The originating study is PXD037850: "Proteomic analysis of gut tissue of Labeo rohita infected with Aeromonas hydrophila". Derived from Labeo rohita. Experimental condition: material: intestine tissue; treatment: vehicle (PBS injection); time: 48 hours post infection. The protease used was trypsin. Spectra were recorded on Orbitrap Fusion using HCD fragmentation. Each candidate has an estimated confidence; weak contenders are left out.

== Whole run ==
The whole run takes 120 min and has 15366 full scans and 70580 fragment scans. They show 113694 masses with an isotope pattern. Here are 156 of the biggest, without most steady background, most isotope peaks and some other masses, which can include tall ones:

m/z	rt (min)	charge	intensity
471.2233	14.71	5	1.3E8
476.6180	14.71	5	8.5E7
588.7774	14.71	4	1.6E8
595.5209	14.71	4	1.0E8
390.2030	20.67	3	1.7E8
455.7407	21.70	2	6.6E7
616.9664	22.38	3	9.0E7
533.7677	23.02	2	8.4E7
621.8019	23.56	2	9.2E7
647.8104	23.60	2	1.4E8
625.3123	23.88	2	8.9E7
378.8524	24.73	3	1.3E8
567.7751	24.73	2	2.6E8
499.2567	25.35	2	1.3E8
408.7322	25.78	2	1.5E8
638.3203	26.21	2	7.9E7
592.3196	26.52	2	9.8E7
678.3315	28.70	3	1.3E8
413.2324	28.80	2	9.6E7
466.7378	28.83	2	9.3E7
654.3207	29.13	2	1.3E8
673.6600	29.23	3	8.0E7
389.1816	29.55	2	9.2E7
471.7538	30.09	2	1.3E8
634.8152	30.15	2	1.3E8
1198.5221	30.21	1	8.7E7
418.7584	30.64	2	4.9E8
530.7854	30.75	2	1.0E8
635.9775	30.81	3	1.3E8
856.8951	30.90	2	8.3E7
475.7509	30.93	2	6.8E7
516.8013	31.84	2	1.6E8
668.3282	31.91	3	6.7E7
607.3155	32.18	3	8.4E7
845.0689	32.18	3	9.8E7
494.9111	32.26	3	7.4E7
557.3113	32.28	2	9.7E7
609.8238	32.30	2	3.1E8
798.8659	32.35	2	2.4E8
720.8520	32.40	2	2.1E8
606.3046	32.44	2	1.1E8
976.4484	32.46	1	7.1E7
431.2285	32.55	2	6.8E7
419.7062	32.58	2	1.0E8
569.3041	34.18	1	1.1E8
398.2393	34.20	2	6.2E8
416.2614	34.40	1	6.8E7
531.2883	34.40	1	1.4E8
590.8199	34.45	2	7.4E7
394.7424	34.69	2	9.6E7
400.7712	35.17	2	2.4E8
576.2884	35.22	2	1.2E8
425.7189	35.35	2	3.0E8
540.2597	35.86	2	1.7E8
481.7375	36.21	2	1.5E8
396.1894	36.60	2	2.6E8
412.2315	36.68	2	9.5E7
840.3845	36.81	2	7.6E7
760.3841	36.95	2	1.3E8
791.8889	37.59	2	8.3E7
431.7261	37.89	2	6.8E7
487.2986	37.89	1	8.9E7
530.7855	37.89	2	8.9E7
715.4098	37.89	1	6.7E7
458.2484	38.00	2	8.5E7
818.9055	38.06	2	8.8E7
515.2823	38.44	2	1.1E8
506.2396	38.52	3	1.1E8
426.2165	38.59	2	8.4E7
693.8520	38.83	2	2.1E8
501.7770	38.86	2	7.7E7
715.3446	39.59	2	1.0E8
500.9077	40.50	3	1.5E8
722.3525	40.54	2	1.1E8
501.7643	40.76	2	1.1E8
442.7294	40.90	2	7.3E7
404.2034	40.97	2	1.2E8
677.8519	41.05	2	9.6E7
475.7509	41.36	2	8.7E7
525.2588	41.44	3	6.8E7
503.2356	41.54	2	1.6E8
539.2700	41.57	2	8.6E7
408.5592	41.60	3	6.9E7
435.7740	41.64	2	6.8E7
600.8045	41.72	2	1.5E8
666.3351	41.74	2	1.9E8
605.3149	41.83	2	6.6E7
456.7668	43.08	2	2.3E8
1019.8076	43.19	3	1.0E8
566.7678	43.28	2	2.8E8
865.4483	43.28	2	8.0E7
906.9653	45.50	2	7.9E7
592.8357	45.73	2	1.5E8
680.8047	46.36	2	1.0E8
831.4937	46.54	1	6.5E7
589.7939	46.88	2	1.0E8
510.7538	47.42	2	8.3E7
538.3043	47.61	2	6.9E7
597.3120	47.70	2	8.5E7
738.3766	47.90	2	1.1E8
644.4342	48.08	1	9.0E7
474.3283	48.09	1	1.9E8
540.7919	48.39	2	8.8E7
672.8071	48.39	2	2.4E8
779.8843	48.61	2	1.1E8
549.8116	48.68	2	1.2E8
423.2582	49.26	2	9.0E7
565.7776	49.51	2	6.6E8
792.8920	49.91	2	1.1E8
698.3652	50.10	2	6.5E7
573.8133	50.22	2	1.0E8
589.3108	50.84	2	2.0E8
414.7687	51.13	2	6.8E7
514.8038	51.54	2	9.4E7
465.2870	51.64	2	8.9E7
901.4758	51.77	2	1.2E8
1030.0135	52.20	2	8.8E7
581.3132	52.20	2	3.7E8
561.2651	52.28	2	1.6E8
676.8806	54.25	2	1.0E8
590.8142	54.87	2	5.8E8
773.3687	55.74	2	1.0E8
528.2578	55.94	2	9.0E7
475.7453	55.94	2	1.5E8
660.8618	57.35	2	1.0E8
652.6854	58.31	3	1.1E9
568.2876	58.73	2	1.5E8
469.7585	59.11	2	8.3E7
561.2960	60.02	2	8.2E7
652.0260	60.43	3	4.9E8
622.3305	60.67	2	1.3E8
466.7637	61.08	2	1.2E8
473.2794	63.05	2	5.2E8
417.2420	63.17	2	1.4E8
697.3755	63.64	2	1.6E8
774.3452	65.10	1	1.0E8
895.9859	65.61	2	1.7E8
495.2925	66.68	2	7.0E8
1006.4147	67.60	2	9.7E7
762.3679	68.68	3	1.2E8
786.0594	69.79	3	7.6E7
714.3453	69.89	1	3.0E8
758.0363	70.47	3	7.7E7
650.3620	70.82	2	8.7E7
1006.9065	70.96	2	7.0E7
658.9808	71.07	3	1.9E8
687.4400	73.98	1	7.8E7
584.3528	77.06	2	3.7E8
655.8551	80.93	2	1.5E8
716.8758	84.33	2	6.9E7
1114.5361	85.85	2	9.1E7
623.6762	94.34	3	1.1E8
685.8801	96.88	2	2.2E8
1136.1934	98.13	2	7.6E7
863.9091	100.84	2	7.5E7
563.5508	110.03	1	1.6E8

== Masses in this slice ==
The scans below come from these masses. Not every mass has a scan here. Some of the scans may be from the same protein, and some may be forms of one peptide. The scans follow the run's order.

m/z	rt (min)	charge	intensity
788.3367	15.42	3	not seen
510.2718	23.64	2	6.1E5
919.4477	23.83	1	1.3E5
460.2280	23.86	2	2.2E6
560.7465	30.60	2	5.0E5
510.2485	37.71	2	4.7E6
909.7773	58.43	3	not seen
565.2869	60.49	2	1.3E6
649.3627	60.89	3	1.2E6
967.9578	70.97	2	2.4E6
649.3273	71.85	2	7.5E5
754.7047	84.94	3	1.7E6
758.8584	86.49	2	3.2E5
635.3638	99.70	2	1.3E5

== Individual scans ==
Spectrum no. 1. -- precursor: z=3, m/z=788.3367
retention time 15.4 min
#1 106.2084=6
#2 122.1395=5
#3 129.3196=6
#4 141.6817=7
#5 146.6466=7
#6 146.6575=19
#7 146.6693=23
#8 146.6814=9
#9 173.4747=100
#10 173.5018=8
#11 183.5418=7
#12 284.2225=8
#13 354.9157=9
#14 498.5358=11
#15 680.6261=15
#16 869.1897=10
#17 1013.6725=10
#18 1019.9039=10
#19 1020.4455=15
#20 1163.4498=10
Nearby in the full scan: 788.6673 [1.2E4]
Peptide: unidentified

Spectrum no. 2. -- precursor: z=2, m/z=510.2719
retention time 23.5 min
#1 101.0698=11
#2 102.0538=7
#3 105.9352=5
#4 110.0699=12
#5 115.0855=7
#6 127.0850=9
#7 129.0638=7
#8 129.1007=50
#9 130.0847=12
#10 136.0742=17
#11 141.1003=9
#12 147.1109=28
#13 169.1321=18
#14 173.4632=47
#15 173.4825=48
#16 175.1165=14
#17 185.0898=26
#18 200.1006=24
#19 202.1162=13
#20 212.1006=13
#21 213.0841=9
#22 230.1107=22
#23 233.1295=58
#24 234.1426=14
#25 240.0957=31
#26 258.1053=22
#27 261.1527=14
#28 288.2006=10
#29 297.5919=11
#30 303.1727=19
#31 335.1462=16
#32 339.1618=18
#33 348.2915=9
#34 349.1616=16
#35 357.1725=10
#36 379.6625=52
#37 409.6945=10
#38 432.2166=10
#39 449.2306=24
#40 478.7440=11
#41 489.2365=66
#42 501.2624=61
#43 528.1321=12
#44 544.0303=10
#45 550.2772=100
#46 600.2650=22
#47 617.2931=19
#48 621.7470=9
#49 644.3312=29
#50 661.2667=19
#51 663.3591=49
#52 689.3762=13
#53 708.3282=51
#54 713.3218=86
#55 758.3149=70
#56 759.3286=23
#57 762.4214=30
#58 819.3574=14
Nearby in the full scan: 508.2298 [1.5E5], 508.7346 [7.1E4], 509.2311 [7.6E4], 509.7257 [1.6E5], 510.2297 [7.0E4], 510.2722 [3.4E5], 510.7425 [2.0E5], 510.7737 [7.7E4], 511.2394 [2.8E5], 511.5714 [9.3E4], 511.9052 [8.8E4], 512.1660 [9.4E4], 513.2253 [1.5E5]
Peptide: QEVITTNSK (prob. 0.99)
From: Small ribosomal subunit protein RACK1 (ROHU_015110, A0A498M5K9)
Ions assigned:
#1 101.0698=11 = a(1)
#2 102.0538=7 = immonium E
#3 105.9352=5 = n/a
#4 110.0699=12 = n/a
#5 115.0855=7 = n/a
#6 127.0850=9 = n/a
#7 129.0638=7 = n/a
#8 129.1007=50 = y(1)-H2O
#9 130.0847=12 = y(1)-NH3
#10 136.0742=17 = n/a
#11 141.1003=9 = n/a
#12 147.1109=28 = y(1)
#13 169.1321=18 = n/a
#14 173.4632=47 = n/a
#15 173.4825=48 = n/a
#16 175.1165=14 = n/a
#17 185.0898=26 = n/a
#18 200.1006=24 = n/a
#19 202.1162=13 = n/a
#20 212.1006=13 = n/a
#21 213.0841=9 = n/a
#22 230.1107=22 = a(2)
#23 233.1295=58 = n/a
#24 234.1426=14 = y(2)
#25 240.0957=31 = b(2)-H2O
#26 258.1053=22 = b(2)
#27 261.1527=14 = n/a
#28 288.2006=10 = n/a
#29 297.5919=11 = n/a
#30 303.1727=19 = n/a
#31 335.1462=16 = n/a
#32 339.1618=18 = b(3)-H2O
#33 348.2915=9 = n/a
#34 349.1616=16 = n/a
#35 357.1725=10 = b(3)
#36 379.6625=52 = n/a
#37 409.6945=10 = n/a
#38 432.2166=10 = n/a
#39 449.2306=24 = y(4)
#40 478.7440=11 = n/a
#41 489.2365=66 = n/a
#42 501.2624=61 = p-H2O++
#43 528.1321=12 = n/a
#44 544.0303=10 = n/a
#45 550.2772=100 = y(5)
#46 600.2650=22 = n/a
#47 617.2931=19 = n/a
#48 621.7470=9 = n/a
#49 644.3312=29 = n/a
#50 661.2667=19 = n/a
#51 663.3591=49 = y(6)
#52 689.3762=13 = n/a
#53 708.3282=51 = n/a
#54 713.3218=86 = n/a
#55 758.3149=70 = n/a
#56 759.3286=23 = n/a
#57 762.4214=30 = y(7)
#58 819.3574=14 = n/a

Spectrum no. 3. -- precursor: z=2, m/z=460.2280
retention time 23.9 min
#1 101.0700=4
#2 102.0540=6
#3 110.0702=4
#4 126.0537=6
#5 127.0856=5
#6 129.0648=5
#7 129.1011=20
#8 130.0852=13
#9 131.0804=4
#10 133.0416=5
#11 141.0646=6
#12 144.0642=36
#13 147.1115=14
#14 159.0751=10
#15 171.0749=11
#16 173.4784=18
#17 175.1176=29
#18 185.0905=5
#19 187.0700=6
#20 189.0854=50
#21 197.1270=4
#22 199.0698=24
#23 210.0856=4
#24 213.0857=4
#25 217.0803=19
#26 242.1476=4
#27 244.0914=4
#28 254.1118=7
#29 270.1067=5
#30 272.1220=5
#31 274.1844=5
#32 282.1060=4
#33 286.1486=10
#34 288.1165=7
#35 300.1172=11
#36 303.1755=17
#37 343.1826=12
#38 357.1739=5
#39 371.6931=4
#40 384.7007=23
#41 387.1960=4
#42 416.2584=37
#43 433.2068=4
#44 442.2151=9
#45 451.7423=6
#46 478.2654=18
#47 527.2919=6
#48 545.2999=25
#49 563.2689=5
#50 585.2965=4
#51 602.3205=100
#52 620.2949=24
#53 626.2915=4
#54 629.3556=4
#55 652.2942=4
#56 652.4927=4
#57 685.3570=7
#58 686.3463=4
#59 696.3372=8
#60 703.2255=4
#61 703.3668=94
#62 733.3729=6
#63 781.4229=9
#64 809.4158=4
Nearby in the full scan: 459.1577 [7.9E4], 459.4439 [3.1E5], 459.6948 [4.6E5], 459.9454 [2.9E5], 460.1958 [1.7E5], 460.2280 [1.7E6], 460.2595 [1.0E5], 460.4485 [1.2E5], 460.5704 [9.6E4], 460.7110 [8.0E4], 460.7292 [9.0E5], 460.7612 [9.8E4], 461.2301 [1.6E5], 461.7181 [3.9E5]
Peptide: DTTGEIQR (prob. 0.90)
Ions assigned:
#1 101.0700=4 = immonium Q
#2 102.0540=6 = immonium E
#3 110.0702=4 = n/a
#4 126.0537=6 = n/a
#5 127.0856=5 = n/a
#6 129.0648=5 = n/a
#7 129.1011=20 = n/a
#8 130.0852=13 = n/a
#9 131.0804=4 = int(TG-CO)
#10 133.0416=5 = n/a
#11 141.0646=6 = int(TG-H2O)
#12 144.0642=36 = n/a
#13 147.1115=14 = n/a
#14 159.0751=10 = int(TG)
#15 171.0749=11 = n/a
#16 173.4784=18 = n/a
#17 175.1176=29 = y(1)
#18 185.0905=5 = n/a
#19 187.0700=6 = int(GE)
#20 189.0854=50 = a(2)
#21 197.1270=4 = n/a
#22 199.0698=24 = b(2)-H2O
#23 210.0856=4 = n/a
#24 213.0857=4 = n/a
#25 217.0803=19 = b(2)
#26 242.1476=4 = int(IQ)
#27 244.0914=4 = n/a
#28 254.1118=7 = n/a
#29 270.1067=5 = int(TGE-H2O)
#30 272.1220=5 = n/a
#31 274.1844=5 = n/a
#32 282.1060=4 = n/a
#33 286.1486=10 = y(2)-NH3
#34 288.1165=7 = int(TGE)
#35 300.1172=11 = b(3)-H2O
#36 303.1755=17 = y(2)
#37 343.1826=12 = y(6)-H2O++
#38 357.1739=5 = n/a
#39 371.6931=4 = n/a
#40 384.7007=23 = n/a
#41 387.1960=4 = n/a
#42 416.2584=37 = y(3)
#43 433.2068=4 = n/a
#44 442.2151=9 = n/a
#45 451.7423=6 = n/a
#46 478.2654=18 = n/a
#47 527.2919=6 = y(4)-H2O
#48 545.2999=25 = y(4)
#49 563.2689=5 = n/a
#50 585.2965=4 = y(5)-NH3
#51 602.3205=100 = y(5)
#52 620.2949=24 = n/a
#53 626.2915=4 = n/a
#54 629.3556=4 = n/a
#55 652.2942=4 = n/a
#56 652.4927=4 = n/a
#57 685.3570=7 = y(6)-H2O
#58 686.3463=4 = y(6)-NH3
#59 696.3372=8 = n/a
#60 703.2255=4 = n/a
#61 703.3668=94 = y(6)
#62 733.3729=6 = n/a
#63 781.4229=9 = n/a
#64 809.4158=4 = n/a

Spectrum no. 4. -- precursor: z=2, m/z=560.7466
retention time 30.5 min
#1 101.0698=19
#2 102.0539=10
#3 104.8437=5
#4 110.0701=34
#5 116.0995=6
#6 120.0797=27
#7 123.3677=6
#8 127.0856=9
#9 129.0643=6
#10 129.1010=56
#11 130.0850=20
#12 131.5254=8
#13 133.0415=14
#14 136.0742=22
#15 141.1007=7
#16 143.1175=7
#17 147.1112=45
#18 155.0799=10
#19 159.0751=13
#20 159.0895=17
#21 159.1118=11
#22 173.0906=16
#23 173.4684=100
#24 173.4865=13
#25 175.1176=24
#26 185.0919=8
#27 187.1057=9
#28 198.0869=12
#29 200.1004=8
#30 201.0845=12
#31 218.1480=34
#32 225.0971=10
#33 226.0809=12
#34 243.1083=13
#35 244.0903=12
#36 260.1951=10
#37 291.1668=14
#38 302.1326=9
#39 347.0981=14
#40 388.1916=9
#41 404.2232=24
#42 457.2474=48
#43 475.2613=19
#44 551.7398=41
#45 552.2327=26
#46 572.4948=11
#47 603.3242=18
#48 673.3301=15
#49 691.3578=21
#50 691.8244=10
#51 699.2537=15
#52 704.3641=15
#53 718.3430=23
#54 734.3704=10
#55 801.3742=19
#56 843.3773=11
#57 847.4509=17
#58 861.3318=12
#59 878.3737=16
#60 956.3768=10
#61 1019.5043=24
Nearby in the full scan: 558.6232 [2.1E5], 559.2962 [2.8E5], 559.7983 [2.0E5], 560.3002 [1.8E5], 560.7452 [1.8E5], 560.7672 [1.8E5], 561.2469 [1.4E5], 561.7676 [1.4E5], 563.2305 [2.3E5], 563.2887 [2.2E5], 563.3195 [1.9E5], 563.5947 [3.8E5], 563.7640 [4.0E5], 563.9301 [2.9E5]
Peptide: QNC(+57.02)DGAAWAK (prob. 0.99)
From: Triokinase/FMN cyclase (H4Q32_001823, A0ABQ8MJC7)
Ions assigned:
#1 101.0698=19 = a(1)
#2 102.0539=10 = n/a
#3 104.8437=5 = n/a
#4 110.0701=34 = n/a
#5 116.0995=6 = n/a
#6 120.0797=27 = n/a
#7 123.3677=6 = n/a
#8 127.0856=9 = n/a
#9 129.0643=6 = n/a
#10 129.1010=56 = y(1)-H2O
#11 130.0850=20 = y(1)-NH3
#12 131.5254=8 = n/a
#13 133.0415=14 = immonium C(cam)
#14 136.0742=22 = n/a
#15 141.1007=7 = n/a
#16 143.1175=7 = n/a
#17 147.1112=45 = y(1)
#18 155.0799=10 = n/a
#19 159.0751=13 = n/a
#20 159.0895=17 = immonium W
#21 159.1118=11 = n/a
#22 173.0906=16 = n/a
#23 173.4684=100 = n/a
#24 173.4865=13 = n/a
#25 175.1176=24 = n/a
#26 185.0919=8 = n/a
#27 187.1057=9 = n/a
#28 198.0869=12 = n/a
#29 200.1004=8 = int(GAA)
#30 201.0845=12 = n/a
#31 218.1480=34 = y(2)
#32 225.0971=10 = b(2)-H2O
#33 226.0809=12 = b(2)-NH3
#34 243.1083=13 = b(2)
#35 244.0903=12 = int(DGA)
#36 260.1951=10 = n/a
#37 291.1668=14 = n/a
#38 302.1326=9 = n/a
#39 347.0981=14 = n/a
#40 388.1916=9 = n/a
#41 404.2232=24 = y(3)
#42 457.2474=48 = y(4)-H2O
#43 475.2613=19 = y(4)
#44 551.7398=41 = p-H2O++
#45 552.2327=26 = p-NH3++
#46 572.4948=11 = n/a
#47 603.3242=18 = y(6)
#48 673.3301=15 = n/a
#49 691.3578=21 = n/a
#50 691.8244=10 = n/a
#51 699.2537=15 = n/a
#52 704.3641=15 = n/a
#53 718.3430=23 = y(7)
#54 734.3704=10 = n/a
#55 801.3742=19 = n/a
#56 843.3773=11 = n/a
#57 847.4509=17 = n/a
#58 861.3318=12 = n/a
#59 878.3737=16 = y(8)
#60 956.3768=10 = n/a
#61 1019.5043=24 = n/a

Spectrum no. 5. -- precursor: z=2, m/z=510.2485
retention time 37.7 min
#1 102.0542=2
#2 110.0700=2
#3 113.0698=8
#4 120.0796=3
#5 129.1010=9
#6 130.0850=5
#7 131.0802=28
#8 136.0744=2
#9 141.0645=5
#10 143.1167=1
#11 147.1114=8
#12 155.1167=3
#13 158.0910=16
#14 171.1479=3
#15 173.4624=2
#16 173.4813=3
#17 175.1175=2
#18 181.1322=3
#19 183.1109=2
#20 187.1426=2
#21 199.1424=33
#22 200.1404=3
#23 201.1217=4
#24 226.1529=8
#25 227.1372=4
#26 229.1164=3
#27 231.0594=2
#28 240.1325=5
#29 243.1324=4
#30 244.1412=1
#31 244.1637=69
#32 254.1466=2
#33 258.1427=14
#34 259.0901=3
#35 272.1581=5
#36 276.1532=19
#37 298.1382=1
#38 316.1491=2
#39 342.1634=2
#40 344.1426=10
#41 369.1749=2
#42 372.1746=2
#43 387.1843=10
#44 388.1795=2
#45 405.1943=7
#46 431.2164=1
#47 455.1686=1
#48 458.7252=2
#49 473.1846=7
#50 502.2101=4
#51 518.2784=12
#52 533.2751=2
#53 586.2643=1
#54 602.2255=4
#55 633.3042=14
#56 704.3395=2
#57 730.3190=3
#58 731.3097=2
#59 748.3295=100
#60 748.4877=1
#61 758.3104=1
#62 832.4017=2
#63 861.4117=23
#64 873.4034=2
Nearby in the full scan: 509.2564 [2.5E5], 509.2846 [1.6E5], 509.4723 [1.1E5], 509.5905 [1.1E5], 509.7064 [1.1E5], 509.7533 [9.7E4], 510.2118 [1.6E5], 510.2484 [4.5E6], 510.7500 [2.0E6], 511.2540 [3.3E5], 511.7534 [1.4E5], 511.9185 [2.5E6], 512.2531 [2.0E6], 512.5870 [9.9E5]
Peptide: (+57.02)-TIDDELEK (prob. 0.80)
From: Large neutral amino acids transporter small subunit 3-like protein (ROHU_025340, A0A498MFM5), if the peptide is right
Ions assigned:
#1 102.0542=2 = immonium E
#2 110.0700=2 = n/a
#3 113.0698=8 = n/a
#4 120.0796=3 = n/a
#5 129.1010=9 = y(1)-H2O
#6 130.0850=5 = y(1)-NH3
#7 131.0802=28 = a(1)
#8 136.0744=2 = n/a
#9 141.0645=5 = n/a
#10 143.1167=1 = n/a
#11 147.1114=8 = y(1)
#12 155.1167=3 = n/a
#13 158.0910=16 = n/a
#14 171.1479=3 = n/a
#15 173.4624=2 = n/a
#16 173.4813=3 = n/a
#17 175.1175=2 = n/a
#18 181.1322=3 = n/a
#19 183.1109=2 = n/a
#20 187.1426=2 = n/a
#21 199.1424=33 = n/a
#22 200.1404=3 = n/a
#23 201.1217=4 = int(ID-CO)
#24 226.1529=8 = n/a
#25 227.1372=4 = n/a
#26 229.1164=3 = int(ID)
#27 231.0594=2 = int(DD)
#28 240.1325=5 = n/a
#29 243.1324=4 = int(EL)
#30 244.1412=1 = n/a
#31 244.1637=69 = a(2)
#32 254.1466=2 = b(2)-H2O
#33 258.1427=14 = y(2)-H2O
#34 259.0901=3 = n/a
#35 272.1581=5 = b(2)
#36 276.1532=19 = y(2)
#37 298.1382=1 = n/a
#38 316.1491=2 = n/a
#39 342.1634=2 = n/a
#40 344.1426=10 = int(IDD)
#41 369.1749=2 = b(3)-H2O
#42 372.1746=2 = int(ELE)
#43 387.1843=10 = b(3)
#44 388.1795=2 = n/a
#45 405.1943=7 = n/a
#46 431.2164=1 = n/a
#47 455.1686=1 = n/a
#48 458.7252=2 = n/a
#49 473.1846=7 = int(IDDE)
#50 502.2101=4 = b(4)
#51 518.2784=12 = y(4)
#52 533.2751=2 = n/a
#53 586.2643=1 = n/a
#54 602.2255=4 = n/a
#55 633.3042=14 = y(5)
#56 704.3395=2 = n/a
#57 730.3190=3 = y(6)-H2O
#58 731.3097=2 = y(6)-NH3
#59 748.3295=100 = y(6)
#60 748.4877=1 = n/a
#61 758.3104=1 = n/a
#62 832.4017=2 = n/a
#63 861.4117=23 = y(7)
#64 873.4034=2 = n/a

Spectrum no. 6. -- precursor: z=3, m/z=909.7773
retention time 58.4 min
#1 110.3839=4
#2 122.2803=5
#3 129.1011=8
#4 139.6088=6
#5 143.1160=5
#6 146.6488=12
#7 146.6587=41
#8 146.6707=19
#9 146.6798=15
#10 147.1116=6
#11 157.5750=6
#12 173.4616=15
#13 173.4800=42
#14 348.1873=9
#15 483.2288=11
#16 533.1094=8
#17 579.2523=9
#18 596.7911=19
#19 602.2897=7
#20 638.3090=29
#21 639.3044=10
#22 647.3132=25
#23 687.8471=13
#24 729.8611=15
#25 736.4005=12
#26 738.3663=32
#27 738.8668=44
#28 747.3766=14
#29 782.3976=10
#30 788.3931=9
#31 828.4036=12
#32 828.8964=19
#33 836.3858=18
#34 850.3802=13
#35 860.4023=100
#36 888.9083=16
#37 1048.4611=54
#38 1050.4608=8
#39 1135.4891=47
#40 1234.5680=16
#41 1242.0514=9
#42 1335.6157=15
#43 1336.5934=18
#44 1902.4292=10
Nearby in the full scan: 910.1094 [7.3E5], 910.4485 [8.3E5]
Peptide: TNHIGHTGFLNTVTVSPDGSLC(+57.02)ASGGK (prob. 0.90)
From: Small ribosomal subunit protein RACK1 (ROHU_015110, A0A498M5K9)
Ions assigned:
#1 110.3839=4 = n/a
#2 122.2803=5 = n/a
#3 129.1011=8 = y(1)-H2O
#4 139.6088=6 = n/a
#5 143.1160=5 = n/a
#6 146.6488=12 = n/a
#7 146.6587=41 = n/a
#8 146.6707=19 = n/a
#9 146.6798=15 = n/a
#10 147.1116=6 = y(1)
#11 157.5750=6 = n/a
#12 173.4616=15 = n/a
#13 173.4800=42 = n/a
#14 348.1873=9 = y(4)
#15 483.2288=11 = b(9)++
#16 533.1094=8 = n/a
#17 579.2523=9 = y(6)
#18 596.7911=19 = b(11)++
#19 602.2897=7 = n/a
#20 638.3090=29 = b(12)-H2O++
#21 639.3044=10 = n/a
#22 647.3132=25 = b(12)++
#23 687.8471=13 = b(13)-H2O++
#24 729.8611=15 = n/a
#25 736.4005=12 = n/a
#26 738.3663=32 = b(14)-H2O++
#27 738.8668=44 = b(14)-NH3++
#28 747.3766=14 = b(14)++
#29 782.3976=10 = n/a
#30 788.3931=9 = b(15)-NH3++
#31 828.4036=12 = n/a
#32 828.8964=19 = n/a
#33 836.3858=18 = y(9)
#34 850.3802=13 = n/a
#35 860.4023=100 = n/a
#36 888.9083=16 = n/a
#37 1048.4611=54 = y(11)
#38 1050.4608=8 = n/a
#39 1135.4891=47 = y(12)
#40 1234.5680=16 = y(13)
#41 1242.0514=9 = n/a
#42 1335.6157=15 = y(14)
#43 1336.5934=18 = n/a
#44 1902.4292=10 = n/a

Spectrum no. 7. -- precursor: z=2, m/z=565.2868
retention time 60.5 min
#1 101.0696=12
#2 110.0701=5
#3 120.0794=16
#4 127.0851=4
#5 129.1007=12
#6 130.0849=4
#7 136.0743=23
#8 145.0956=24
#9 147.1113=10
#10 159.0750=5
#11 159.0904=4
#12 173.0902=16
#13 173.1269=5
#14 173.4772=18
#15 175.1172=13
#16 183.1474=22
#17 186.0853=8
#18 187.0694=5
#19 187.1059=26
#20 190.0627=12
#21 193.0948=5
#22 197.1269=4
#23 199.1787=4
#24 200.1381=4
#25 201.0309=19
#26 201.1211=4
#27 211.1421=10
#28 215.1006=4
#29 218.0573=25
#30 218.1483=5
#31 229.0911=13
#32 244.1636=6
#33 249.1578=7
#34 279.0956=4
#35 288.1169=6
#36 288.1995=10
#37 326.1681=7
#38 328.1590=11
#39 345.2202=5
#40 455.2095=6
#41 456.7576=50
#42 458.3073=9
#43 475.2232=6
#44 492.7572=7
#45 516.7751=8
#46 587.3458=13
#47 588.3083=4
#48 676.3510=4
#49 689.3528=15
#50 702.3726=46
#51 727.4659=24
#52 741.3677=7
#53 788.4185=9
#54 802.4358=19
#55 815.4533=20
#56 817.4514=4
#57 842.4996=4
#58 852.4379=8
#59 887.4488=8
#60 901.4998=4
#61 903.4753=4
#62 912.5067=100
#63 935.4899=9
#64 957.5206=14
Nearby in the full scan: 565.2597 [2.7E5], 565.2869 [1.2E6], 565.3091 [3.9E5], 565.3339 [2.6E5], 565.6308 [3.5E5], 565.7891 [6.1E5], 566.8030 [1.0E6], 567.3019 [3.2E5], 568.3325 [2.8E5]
Peptide: GC(+57.02)PLDEIVAR (prob. 0.99)
From: Triokinase/FMN cyclase (H4Q32_001823, A0ABQ8MJC7)
Ions assigned:
#1 101.0696=12 = n/a
#2 110.0701=5 = n/a
#3 120.0794=16 = n/a
#4 127.0851=4 = n/a
#5 129.1007=12 = n/a
#6 130.0849=4 = n/a
#7 136.0743=23 = n/a
#8 145.0956=24 = n/a
#9 147.1113=10 = n/a
#10 159.0750=5 = n/a
#11 159.0904=4 = n/a
#12 173.0902=16 = n/a
#13 173.1269=5 = n/a
#14 173.4772=18 = n/a
#15 175.1172=13 = y(1)
#16 183.1474=22 = n/a
#17 186.0853=8 = n/a
#18 187.0694=5 = n/a
#19 187.1059=26 = n/a
#20 190.0627=12 = a(2)
#21 193.0948=5 = n/a
#22 197.1269=4 = n/a
#23 199.1787=4 = n/a
#24 200.1381=4 = n/a
#25 201.0309=19 = n/a
#26 201.1211=4 = n/a
#27 211.1421=10 = n/a
#28 215.1006=4 = n/a
#29 218.0573=25 = b(2)
#30 218.1483=5 = n/a
#31 229.0911=13 = n/a
#32 244.1636=6 = n/a
#33 249.1578=7 = n/a
#34 279.0956=4 = n/a
#35 288.1169=6 = n/a
#36 288.1995=10 = n/a
#37 326.1681=7 = int(PLD)
#38 328.1590=11 = n/a
#39 345.2202=5 = y(3)
#40 455.2095=6 = int(PLDE)
#41 456.7576=50 = y(8)++
#42 458.3073=9 = y(4)
#43 475.2232=6 = n/a
#44 492.7572=7 = n/a
#45 516.7751=8 = n/a
#46 587.3458=13 = y(5)
#47 588.3083=4 = n/a
#48 676.3510=4 = n/a
#49 689.3528=15 = n/a
#50 702.3726=46 = y(6)
#51 727.4659=24 = n/a
#52 741.3677=7 = n/a
#53 788.4185=9 = n/a
#54 802.4358=19 = n/a
#55 815.4533=20 = y(7)
#56 817.4514=4 = n/a
#57 842.4996=4 = n/a
#58 852.4379=8 = n/a
#59 887.4488=8 = n/a
#60 901.4998=4 = n/a
#61 903.4753=4 = n/a
#62 912.5067=100 = y(8)
#63 935.4899=9 = n/a
#64 957.5206=14 = n/a

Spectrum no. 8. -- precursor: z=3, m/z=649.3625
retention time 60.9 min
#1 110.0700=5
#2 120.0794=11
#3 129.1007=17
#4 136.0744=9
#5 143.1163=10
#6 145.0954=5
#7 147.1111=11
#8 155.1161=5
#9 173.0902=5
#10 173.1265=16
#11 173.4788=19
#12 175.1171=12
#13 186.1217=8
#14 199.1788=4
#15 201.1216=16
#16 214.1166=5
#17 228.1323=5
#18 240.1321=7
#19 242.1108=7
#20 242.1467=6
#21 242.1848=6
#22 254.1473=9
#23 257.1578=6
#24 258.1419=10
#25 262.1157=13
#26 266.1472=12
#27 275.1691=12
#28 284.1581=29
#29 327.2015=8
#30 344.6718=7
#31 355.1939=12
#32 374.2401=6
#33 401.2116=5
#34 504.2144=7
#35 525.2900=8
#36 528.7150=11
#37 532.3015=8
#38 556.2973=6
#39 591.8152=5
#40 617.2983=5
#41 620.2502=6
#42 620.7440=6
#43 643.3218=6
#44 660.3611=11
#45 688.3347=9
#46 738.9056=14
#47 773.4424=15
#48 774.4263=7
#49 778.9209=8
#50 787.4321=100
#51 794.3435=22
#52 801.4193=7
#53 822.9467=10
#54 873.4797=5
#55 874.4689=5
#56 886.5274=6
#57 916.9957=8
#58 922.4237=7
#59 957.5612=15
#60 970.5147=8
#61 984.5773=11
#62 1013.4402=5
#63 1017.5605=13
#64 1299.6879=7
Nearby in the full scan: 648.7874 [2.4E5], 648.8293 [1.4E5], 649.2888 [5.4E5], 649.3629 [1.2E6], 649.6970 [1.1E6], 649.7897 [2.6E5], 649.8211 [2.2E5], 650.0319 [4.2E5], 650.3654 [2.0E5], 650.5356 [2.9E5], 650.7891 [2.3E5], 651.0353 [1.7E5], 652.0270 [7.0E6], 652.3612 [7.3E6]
Peptide: LSTAPPDGHIAILQSAVQK (prob. 0.99)
From: Triokinase/FMN cyclase (H4Q32_001823, A0ABQ8MJC7)
Ions assigned:
#1 110.0700=5 = immonium H
#2 120.0794=11 = n/a
#3 129.1007=17 = y(1)-H2O
#4 136.0744=9 = n/a
#5 143.1163=10 = n/a
#6 145.0954=5 = int(TA-CO)
#7 147.1111=11 = y(1)
#8 155.1161=5 = n/a
#9 173.0902=5 = int(TA)
#10 173.1265=16 = a(2)
#11 173.4788=19 = n/a
#12 175.1171=12 = n/a
#13 186.1217=8 = n/a
#14 199.1788=4 = n/a
#15 201.1216=16 = b(2)
#16 214.1166=5 = n/a
#17 228.1323=5 = int(VQ)
#18 240.1321=7 = n/a
#19 242.1108=7 = n/a
#20 242.1467=6 = int(LQ)
#21 242.1848=6 = n/a
#22 254.1473=9 = n/a
#23 257.1578=6 = y(2)-H2O
#24 258.1419=10 = y(2)-NH3
#25 262.1157=13 = n/a
#26 266.1472=12 = int(APP)
#27 275.1691=12 = y(2)
#28 284.1581=29 = b(3)-H2O
#29 327.2015=8 = n/a
#30 344.6718=7 = n/a
#31 355.1939=12 = b(4)-H2O
#32 374.2401=6 = y(3)
#33 401.2116=5 = n/a
#34 504.2144=7 = int(PPDGH)
#35 525.2900=8 = n/a
#36 528.7150=11 = n/a
#37 532.3015=8 = y(5)
#38 556.2973=6 = n/a
#39 591.8152=5 = n/a
#40 617.2983=5 = int(PPDGHI)
#41 620.2502=6 = n/a
#42 620.7440=6 = n/a
#43 643.3218=6 = n/a
#44 660.3611=11 = y(6)
#45 688.3347=9 = n/a
#46 738.9056=14 = y(14)++
#47 773.4424=15 = y(7)
#48 774.4263=7 = n/a
#49 778.9209=8 = y(15)-NH3++
#50 787.4321=100 = y(15)++
#51 794.3435=22 = n/a
#52 801.4193=7 = n/a
#53 822.9467=10 = y(16)++
#54 873.4797=5 = y(17)++
#55 874.4689=5 = n/a
#56 886.5274=6 = y(8)
#57 916.9957=8 = y(18)++
#58 922.4237=7 = n/a
#59 957.5612=15 = y(9)
#60 970.5147=8 = n/a
#61 984.5773=11 = n/a
#62 1013.4402=5 = n/a
#63 1017.5605=13 = n/a
#64 1299.6879=7 = n/a

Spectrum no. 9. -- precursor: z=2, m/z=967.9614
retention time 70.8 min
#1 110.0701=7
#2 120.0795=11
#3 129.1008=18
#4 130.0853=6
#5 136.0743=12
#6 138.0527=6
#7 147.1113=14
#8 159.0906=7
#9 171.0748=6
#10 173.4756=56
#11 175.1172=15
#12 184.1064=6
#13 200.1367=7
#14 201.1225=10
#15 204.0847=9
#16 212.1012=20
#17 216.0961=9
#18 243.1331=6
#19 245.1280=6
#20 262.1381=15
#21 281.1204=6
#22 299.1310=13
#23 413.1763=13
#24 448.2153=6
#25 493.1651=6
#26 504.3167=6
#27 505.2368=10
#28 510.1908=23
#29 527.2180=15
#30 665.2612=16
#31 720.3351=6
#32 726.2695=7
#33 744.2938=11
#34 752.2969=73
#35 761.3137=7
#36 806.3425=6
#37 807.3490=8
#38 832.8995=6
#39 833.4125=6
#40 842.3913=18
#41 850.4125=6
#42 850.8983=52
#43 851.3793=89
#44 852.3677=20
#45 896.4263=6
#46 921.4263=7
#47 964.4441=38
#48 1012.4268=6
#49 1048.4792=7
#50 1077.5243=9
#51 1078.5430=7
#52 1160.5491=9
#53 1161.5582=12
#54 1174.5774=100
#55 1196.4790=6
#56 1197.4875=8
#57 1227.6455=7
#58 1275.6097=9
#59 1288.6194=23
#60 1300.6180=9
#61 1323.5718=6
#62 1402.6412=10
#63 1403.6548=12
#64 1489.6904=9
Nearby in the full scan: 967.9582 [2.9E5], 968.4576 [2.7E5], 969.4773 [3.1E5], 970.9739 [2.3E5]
Peptide: FSPNSNNPIIVSC(+57.02)GWDK (prob. 0.99)
From: Small ribosomal subunit protein RACK1 (ROHU_015110, A0A498M5K9)
Ions assigned:
#1 110.0701=7 = n/a
#2 120.0795=11 = immonium F
#3 129.1008=18 = y(1)-H2O
#4 130.0853=6 = y(1)-NH3
#5 136.0743=12 = n/a
#6 138.0527=6 = n/a
#7 147.1113=14 = y(1)
#8 159.0906=7 = immonium W
#9 171.0748=6 = n/a
#10 173.4756=56 = n/a
#11 175.1172=15 = n/a
#12 184.1064=6 = int(PN-CO)
#13 200.1367=7 = n/a
#14 201.1225=10 = n/a
#15 204.0847=9 = n/a
#16 212.1012=20 = int(PN)
#17 216.0961=9 = n/a
#18 243.1331=6 = n/a
#19 245.1280=6 = n/a
#20 262.1381=15 = y(2)
#21 281.1204=6 = int(SPN-H2O)
#22 299.1310=13 = int(SPN)
#23 413.1763=13 = int(PNSN)
#24 448.2153=6 = y(3)
#25 493.1651=6 = n/a
#26 504.3167=6 = n/a
#27 505.2368=10 = y(4)
#28 510.1908=23 = n/a
#29 527.2180=15 = int(PNSNN)
#30 665.2612=16 = y(5)
#31 720.3351=6 = n/a
#32 726.2695=7 = n/a
#33 744.2938=11 = b(7)-NH3
#34 752.2969=73 = y(6)
#35 761.3137=7 = b(7)
#36 806.3425=6 = n/a
#37 807.3490=8 = n/a
#38 832.8995=6 = n/a
#39 833.4125=6 = n/a
#40 842.3913=18 = y(15)-NH3++
#41 850.4125=6 = n/a
#42 850.8983=52 = y(15)++
#43 851.3793=89 = n/a
#44 852.3677=20 = n/a
#45 896.4263=6 = n/a
#46 921.4263=7 = n/a
#47 964.4441=38 = y(8)
#48 1012.4268=6 = n/a
#49 1048.4792=7 = n/a
#50 1077.5243=9 = y(9)
#51 1078.5430=7 = n/a
#52 1160.5491=9 = n/a
#53 1161.5582=12 = n/a
#54 1174.5774=100 = y(10)
#55 1196.4790=6 = n/a
#56 1197.4875=8 = n/a
#57 1227.6455=7 = n/a
#58 1275.6097=9 = n/a
#59 1288.6194=23 = y(11)
#60 1300.6180=9 = n/a
#61 1323.5718=6 = n/a
#62 1402.6412=10 = n/a
#63 1403.6548=12 = n/a
#64 1489.6904=9 = y(13)

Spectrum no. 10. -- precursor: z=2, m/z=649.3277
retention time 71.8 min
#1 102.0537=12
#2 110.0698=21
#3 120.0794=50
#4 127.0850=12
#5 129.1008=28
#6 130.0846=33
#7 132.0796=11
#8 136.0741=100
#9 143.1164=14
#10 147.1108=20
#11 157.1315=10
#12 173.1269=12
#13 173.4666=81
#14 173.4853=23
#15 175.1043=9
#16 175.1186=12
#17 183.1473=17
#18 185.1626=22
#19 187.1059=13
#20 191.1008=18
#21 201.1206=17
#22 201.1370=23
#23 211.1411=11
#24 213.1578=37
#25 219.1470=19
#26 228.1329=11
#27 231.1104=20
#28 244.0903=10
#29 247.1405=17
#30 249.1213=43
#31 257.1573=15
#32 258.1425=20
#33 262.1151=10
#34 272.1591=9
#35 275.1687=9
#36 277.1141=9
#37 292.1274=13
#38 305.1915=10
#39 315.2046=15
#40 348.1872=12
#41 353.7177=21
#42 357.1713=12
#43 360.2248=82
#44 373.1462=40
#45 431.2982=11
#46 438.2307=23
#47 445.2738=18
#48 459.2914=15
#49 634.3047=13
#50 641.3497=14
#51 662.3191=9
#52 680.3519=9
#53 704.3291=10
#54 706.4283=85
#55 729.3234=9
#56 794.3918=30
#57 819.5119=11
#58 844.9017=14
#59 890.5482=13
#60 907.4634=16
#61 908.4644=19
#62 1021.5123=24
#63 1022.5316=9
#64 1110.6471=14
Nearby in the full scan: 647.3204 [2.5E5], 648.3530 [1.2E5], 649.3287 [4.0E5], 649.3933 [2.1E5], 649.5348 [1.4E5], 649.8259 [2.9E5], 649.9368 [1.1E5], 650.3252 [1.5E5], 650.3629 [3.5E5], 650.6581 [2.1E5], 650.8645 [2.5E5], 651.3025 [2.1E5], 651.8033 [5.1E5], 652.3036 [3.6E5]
Peptide: EFNLNELYQK (prob. 0.99)
From: Large neutral amino acids transporter small subunit 3-like protein (ROHU_025340, A0A498MFM5)
Ions assigned:
#1 102.0537=12 = a(1)
#2 110.0698=21 = n/a
#3 120.0794=50 = immonium F
#4 127.0850=12 = n/a
#5 129.1008=28 = y(1)-H2O
#6 130.0846=33 = y(1)-NH3
#7 132.0796=11 = n/a
#8 136.0741=100 = immonium Y
#9 143.1164=14 = n/a
#10 147.1108=20 = y(1)
#11 157.1315=10 = n/a
#12 173.1269=12 = n/a
#13 173.4666=81 = n/a
#14 173.4853=23 = n/a
#15 175.1043=9 = n/a
#16 175.1186=12 = n/a
#17 183.1473=17 = n/a
#18 185.1626=22 = n/a
#19 187.1059=13 = n/a
#20 191.1008=18 = n/a
#21 201.1206=17 = n/a
#22 201.1370=23 = n/a
#23 211.1411=11 = n/a
#24 213.1578=37 = n/a
#25 219.1470=19 = n/a
#26 228.1329=11 = n/a
#27 231.1104=20 = n/a
#28 244.0903=10 = n/a
#29 247.1405=17 = n/a
#30 249.1213=43 = a(2)
#31 257.1573=15 = y(2)-H2O
#32 258.1425=20 = y(2)-NH3
#33 262.1151=10 = n/a
#34 272.1591=9 = n/a
#35 275.1687=9 = y(2)
#36 277.1141=9 = b(2)
#37 292.1274=13 = n/a
#38 305.1915=10 = n/a
#39 315.2046=15 = n/a
#40 348.1872=12 = n/a
#41 353.7177=21 = n/a
#42 357.1713=12 = int(LNE)
#43 360.2248=82 = n/a
#44 373.1462=40 = b(3)-H2O
#45 431.2982=11 = n/a
#46 438.2307=23 = y(3)
#47 445.2738=18 = n/a
#48 459.2914=15 = n/a
#49 634.3047=13 = n/a
#50 641.3497=14 = n/a
#51 662.3191=9 = n/a
#52 680.3519=9 = y(5)
#53 704.3291=10 = n/a
#54 706.4283=85 = n/a
#55 729.3234=9 = n/a
#56 794.3918=30 = y(6)
#57 819.5119=11 = n/a
#58 844.9017=14 = n/a
#59 890.5482=13 = n/a
#60 907.4634=16 = n/a
#61 908.4644=19 = n/a
#62 1021.5123=24 = y(8)
#63 1022.5316=9 = n/a
#64 1110.6471=14 = n/a

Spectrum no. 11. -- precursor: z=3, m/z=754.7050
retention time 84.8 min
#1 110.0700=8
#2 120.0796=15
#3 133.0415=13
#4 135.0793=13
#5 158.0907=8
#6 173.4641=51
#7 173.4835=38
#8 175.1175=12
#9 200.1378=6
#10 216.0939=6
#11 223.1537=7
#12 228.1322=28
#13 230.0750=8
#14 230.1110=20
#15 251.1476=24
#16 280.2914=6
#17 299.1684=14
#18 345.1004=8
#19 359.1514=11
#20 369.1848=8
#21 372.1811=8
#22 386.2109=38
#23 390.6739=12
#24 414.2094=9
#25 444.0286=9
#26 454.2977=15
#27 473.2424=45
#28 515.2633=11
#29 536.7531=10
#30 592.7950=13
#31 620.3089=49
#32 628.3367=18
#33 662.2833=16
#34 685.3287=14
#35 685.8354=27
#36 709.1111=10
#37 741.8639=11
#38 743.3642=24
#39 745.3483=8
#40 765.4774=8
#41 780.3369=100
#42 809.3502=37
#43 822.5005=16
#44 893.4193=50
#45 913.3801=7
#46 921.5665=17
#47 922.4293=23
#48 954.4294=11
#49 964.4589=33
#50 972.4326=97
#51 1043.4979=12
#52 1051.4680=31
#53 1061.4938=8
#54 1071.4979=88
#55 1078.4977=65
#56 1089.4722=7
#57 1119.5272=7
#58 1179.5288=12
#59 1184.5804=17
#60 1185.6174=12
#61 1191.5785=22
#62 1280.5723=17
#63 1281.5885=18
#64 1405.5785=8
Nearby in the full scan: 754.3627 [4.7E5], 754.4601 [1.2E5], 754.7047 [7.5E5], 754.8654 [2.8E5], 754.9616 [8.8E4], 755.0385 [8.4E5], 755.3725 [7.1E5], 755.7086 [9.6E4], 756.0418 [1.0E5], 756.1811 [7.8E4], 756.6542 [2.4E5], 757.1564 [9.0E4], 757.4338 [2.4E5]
Peptide: HLYTLDGGDVINALC(+57.02)FSPNR (prob. 0.99)
From: Small ribosomal subunit protein RACK1 (ROHU_015110, A0A498M5K9)
Ions assigned:
#1 110.0700=8 = immonium H
#2 120.0796=15 = immonium F
#3 133.0415=13 = immonium C(cam)
#4 135.0793=13 = n/a
#5 158.0907=8 = y(1)-NH3
#6 173.4641=51 = n/a
#7 173.4835=38 = n/a
#8 175.1175=12 = y(1)
#9 200.1378=6 = n/a
#10 216.0939=6 = n/a
#11 223.1537=7 = a(2)
#12 228.1322=28 = n/a
#13 230.0750=8 = int(DGG)
#14 230.1110=20 = n/a
#15 251.1476=24 = b(2)
#16 280.2914=6 = n/a
#17 299.1684=14 = int(INA)
#18 345.1004=8 = int(DGGD)
#19 359.1514=11 = n/a
#20 369.1848=8 = y(3)-NH3
#21 372.1811=8 = n/a
#22 386.2109=38 = y(3)
#23 390.6739=12 = y(6)++
#24 414.2094=9 = b(3)
#25 444.0286=9 = n/a
#26 454.2977=15 = n/a
#27 473.2424=45 = y(4)
#28 515.2633=11 = n/a
#29 536.7531=10 = n/a
#30 592.7950=13 = b(11)++
#31 620.3089=49 = y(5)
#32 628.3367=18 = b(5)
#33 662.2833=16 = n/a
#34 685.3287=14 = b(13)++
#35 685.8354=27 = n/a
#36 709.1111=10 = n/a
#37 741.8639=11 = n/a
#38 743.3642=24 = b(6)
#39 745.3483=8 = n/a
#40 765.4774=8 = n/a
#41 780.3369=100 = y(6)
#42 809.3502=37 = n/a
#43 822.5005=16 = n/a
#44 893.4193=50 = y(7)
#45 913.3801=7 = n/a
#46 921.5665=17 = n/a
#47 922.4293=23 = n/a
#48 954.4294=11 = b(9)-H2O
#49 964.4589=33 = y(8)
#50 972.4326=97 = b(9)
#51 1043.4979=12 = a(10)
#52 1051.4680=31 = n/a
#53 1061.4938=8 = n/a
#54 1071.4979=88 = b(10)
#55 1078.4977=65 = y(9)
#56 1089.4722=7 = n/a
#57 1119.5272=7 = n/a
#58 1179.5288=12 = n/a
#59 1184.5804=17 = b(11)
#60 1185.6174=12 = n/a
#61 1191.5785=22 = y(10)
#62 1280.5723=17 = n/a
#63 1281.5885=18 = b(12)-NH3
#64 1405.5785=8 = n/a
Likely co-fragmented peptide: LNTQEIFDDWAR/2 at m/z 754.36, with b(2) 228.1322, y(5) 662.2833, y(6) 809.3502, y(7) 922.4293, y(8) 1051.4680, y(9) 1179.5288, y(10) 1280.5723

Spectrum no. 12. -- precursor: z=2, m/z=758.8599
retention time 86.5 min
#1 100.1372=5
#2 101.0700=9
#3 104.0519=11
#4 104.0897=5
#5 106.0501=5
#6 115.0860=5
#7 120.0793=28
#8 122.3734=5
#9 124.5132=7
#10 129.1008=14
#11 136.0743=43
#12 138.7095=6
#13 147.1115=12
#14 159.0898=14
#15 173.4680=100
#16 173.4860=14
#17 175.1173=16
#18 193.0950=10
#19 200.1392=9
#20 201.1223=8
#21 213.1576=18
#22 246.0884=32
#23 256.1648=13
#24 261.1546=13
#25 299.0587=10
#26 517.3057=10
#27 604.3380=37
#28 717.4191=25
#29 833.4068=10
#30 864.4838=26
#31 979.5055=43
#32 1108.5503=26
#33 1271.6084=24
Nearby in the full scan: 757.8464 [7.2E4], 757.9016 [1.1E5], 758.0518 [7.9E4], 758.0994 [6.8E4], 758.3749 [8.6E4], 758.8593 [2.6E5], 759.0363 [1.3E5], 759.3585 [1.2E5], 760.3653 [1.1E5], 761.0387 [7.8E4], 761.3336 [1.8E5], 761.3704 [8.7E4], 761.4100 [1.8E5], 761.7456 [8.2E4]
Peptide: MNYEDFLSGAITR (prob. 0.99)
From: Peflin (ROHU_020931, A0A498N3Q8)
Ions assigned:
#1 100.1372=5 = n/a
#2 101.0700=9 = n/a
#3 104.0519=11 = immonium M
#4 104.0897=5 = n/a
#5 106.0501=5 = n/a
#6 115.0860=5 = n/a
#7 120.0793=28 = immonium F
#8 122.3734=5 = n/a
#9 124.5132=7 = n/a
#10 129.1008=14 = n/a
#11 136.0743=43 = immonium Y
#12 138.7095=6 = n/a
#13 147.1115=12 = n/a
#14 159.0898=14 = n/a
#15 173.4680=100 = n/a
#16 173.4860=14 = n/a
#17 175.1173=16 = y(1)
#18 193.0950=10 = n/a
#19 200.1392=9 = n/a
#20 201.1223=8 = int(LS)
#21 213.1576=18 = n/a
#22 246.0884=32 = b(2)
#23 256.1648=13 = n/a
#24 261.1546=13 = n/a
#25 299.0587=10 = n/a
#26 517.3057=10 = y(5)
#27 604.3380=37 = y(6)
#28 717.4191=25 = y(7)
#29 833.4068=10 = n/a
#30 864.4838=26 = y(8)
#31 979.5055=43 = y(9)
#32 1108.5503=26 = y(10)
#33 1271.6084=24 = y(11)

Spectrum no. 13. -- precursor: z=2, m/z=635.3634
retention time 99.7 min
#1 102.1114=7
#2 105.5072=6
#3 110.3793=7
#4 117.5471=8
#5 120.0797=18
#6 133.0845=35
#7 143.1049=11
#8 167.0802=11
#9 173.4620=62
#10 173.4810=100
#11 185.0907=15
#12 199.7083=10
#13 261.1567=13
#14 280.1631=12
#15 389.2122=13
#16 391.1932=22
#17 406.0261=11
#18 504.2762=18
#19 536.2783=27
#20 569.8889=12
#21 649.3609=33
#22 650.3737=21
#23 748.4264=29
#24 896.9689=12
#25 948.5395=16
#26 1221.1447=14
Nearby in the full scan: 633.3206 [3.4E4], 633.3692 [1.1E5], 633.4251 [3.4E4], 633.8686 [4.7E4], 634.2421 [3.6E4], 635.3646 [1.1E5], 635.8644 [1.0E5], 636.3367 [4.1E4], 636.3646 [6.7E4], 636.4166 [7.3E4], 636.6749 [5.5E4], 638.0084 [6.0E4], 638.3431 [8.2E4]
Peptide: (-17.03)-QLPSLVLFQGGK (prob. 0.99)
From: Large neutral amino acids transporter small subunit 3-like protein (ROHU_025340, A0A498MFM5)
Ions assigned:
#1 102.1114=7 = n/a
#2 105.5072=6 = n/a
#3 110.3793=7 = n/a
#4 117.5471=8 = n/a
#5 120.0797=18 = immonium F
#6 133.0845=35 = n/a
#7 143.1049=11 = n/a
#8 167.0802=11 = n/a
#9 173.4620=62 = n/a
#10 173.4810=100 = n/a
#11 185.0907=15 = n/a
#12 199.7083=10 = n/a
#13 261.1567=13 = y(3)
#14 280.1631=12 = n/a
#15 389.2122=13 = y(4)
#16 391.1932=22 = b(4)-H2O
#17 406.0261=11 = n/a
#18 504.2762=18 = b(5)-H2O
#19 536.2783=27 = y(5)
#20 569.8889=12 = n/a
#21 649.3609=33 = y(6)
#22 650.3737=21 = n/a
#23 748.4264=29 = y(7)
#24 896.9689=12 = n/a
#25 948.5395=16 = y(9)
#26 1221.1447=14 = n/a

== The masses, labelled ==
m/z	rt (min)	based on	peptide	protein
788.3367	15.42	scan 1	unassigned	-
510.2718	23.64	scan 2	QEVITTNSK	Small ribosomal subunit protein RACK1 (A0A498M5K9)
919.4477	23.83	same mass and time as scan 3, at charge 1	DTTGEIQR	-
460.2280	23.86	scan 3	DTTGEIQR	-
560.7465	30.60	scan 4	QNC(+57.02)DGAAWAK	Triokinase/FMN cyclase (A0ABQ8MJC7)
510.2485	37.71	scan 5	(+57.02)-TIDDELEK (uncertain)	Large neutral amino acids transporter small subunit 3-like protein (A0A498MFM5), if the peptide is right
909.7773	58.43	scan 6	TNHIGHTGFLNTVTVSPDGSLC(+57.02)ASGGK	Small ribosomal subunit protein RACK1 (A0A498M5K9)
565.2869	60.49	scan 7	GC(+57.02)PLDEIVAR	Triokinase/FMN cyclase (A0ABQ8MJC7)
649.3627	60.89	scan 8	LSTAPPDGHIAILQSAVQK	Triokinase/FMN cyclase (A0ABQ8MJC7)
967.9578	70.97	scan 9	FSPNSNNPIIVSC(+57.02)GWDK	Small ribosomal subunit protein RACK1 (A0A498M5K9)
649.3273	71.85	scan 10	EFNLNELYQK	Large neutral amino acids transporter small subunit 3-like protein (A0A498MFM5)
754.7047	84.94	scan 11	HLYTLDGGDVINALC(+57.02)FSPNR	Small ribosomal subunit protein RACK1 (A0A498M5K9)
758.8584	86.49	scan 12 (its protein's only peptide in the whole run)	MNYEDFLSGAITR	Peflin (A0A498N3Q8) (rests on one peptide)
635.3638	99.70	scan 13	(-17.03)-QLPSLVLFQGGK	Large neutral amino acids transporter small subunit 3-like protein (A0A498MFM5)

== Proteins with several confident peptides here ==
- Scans 2, 6, 9 and 11: 4 peptides of Small ribosomal subunit protein RACK1 (ROHU_015110, A0A498M5K9). These scans cover residues 152-168, 182-208, 222-241 and 268-276 of its 313 residues.
- Scans 4, 7 and 8: 3 peptides of Triokinase/FMN cyclase (H4Q32_001823, A0ABQ8MJC7). These scans cover residues 207-216, 447-456 and 492-510 of its 559 residues.
- Scans 10 and 13: 2 peptides of Large neutral amino acids transporter small subunit 3-like protein (ROHU_025340, A0A498MFM5). These scans cover residues 611-622 and 649-658 of its 703 residues. Scan 5 may belong here too.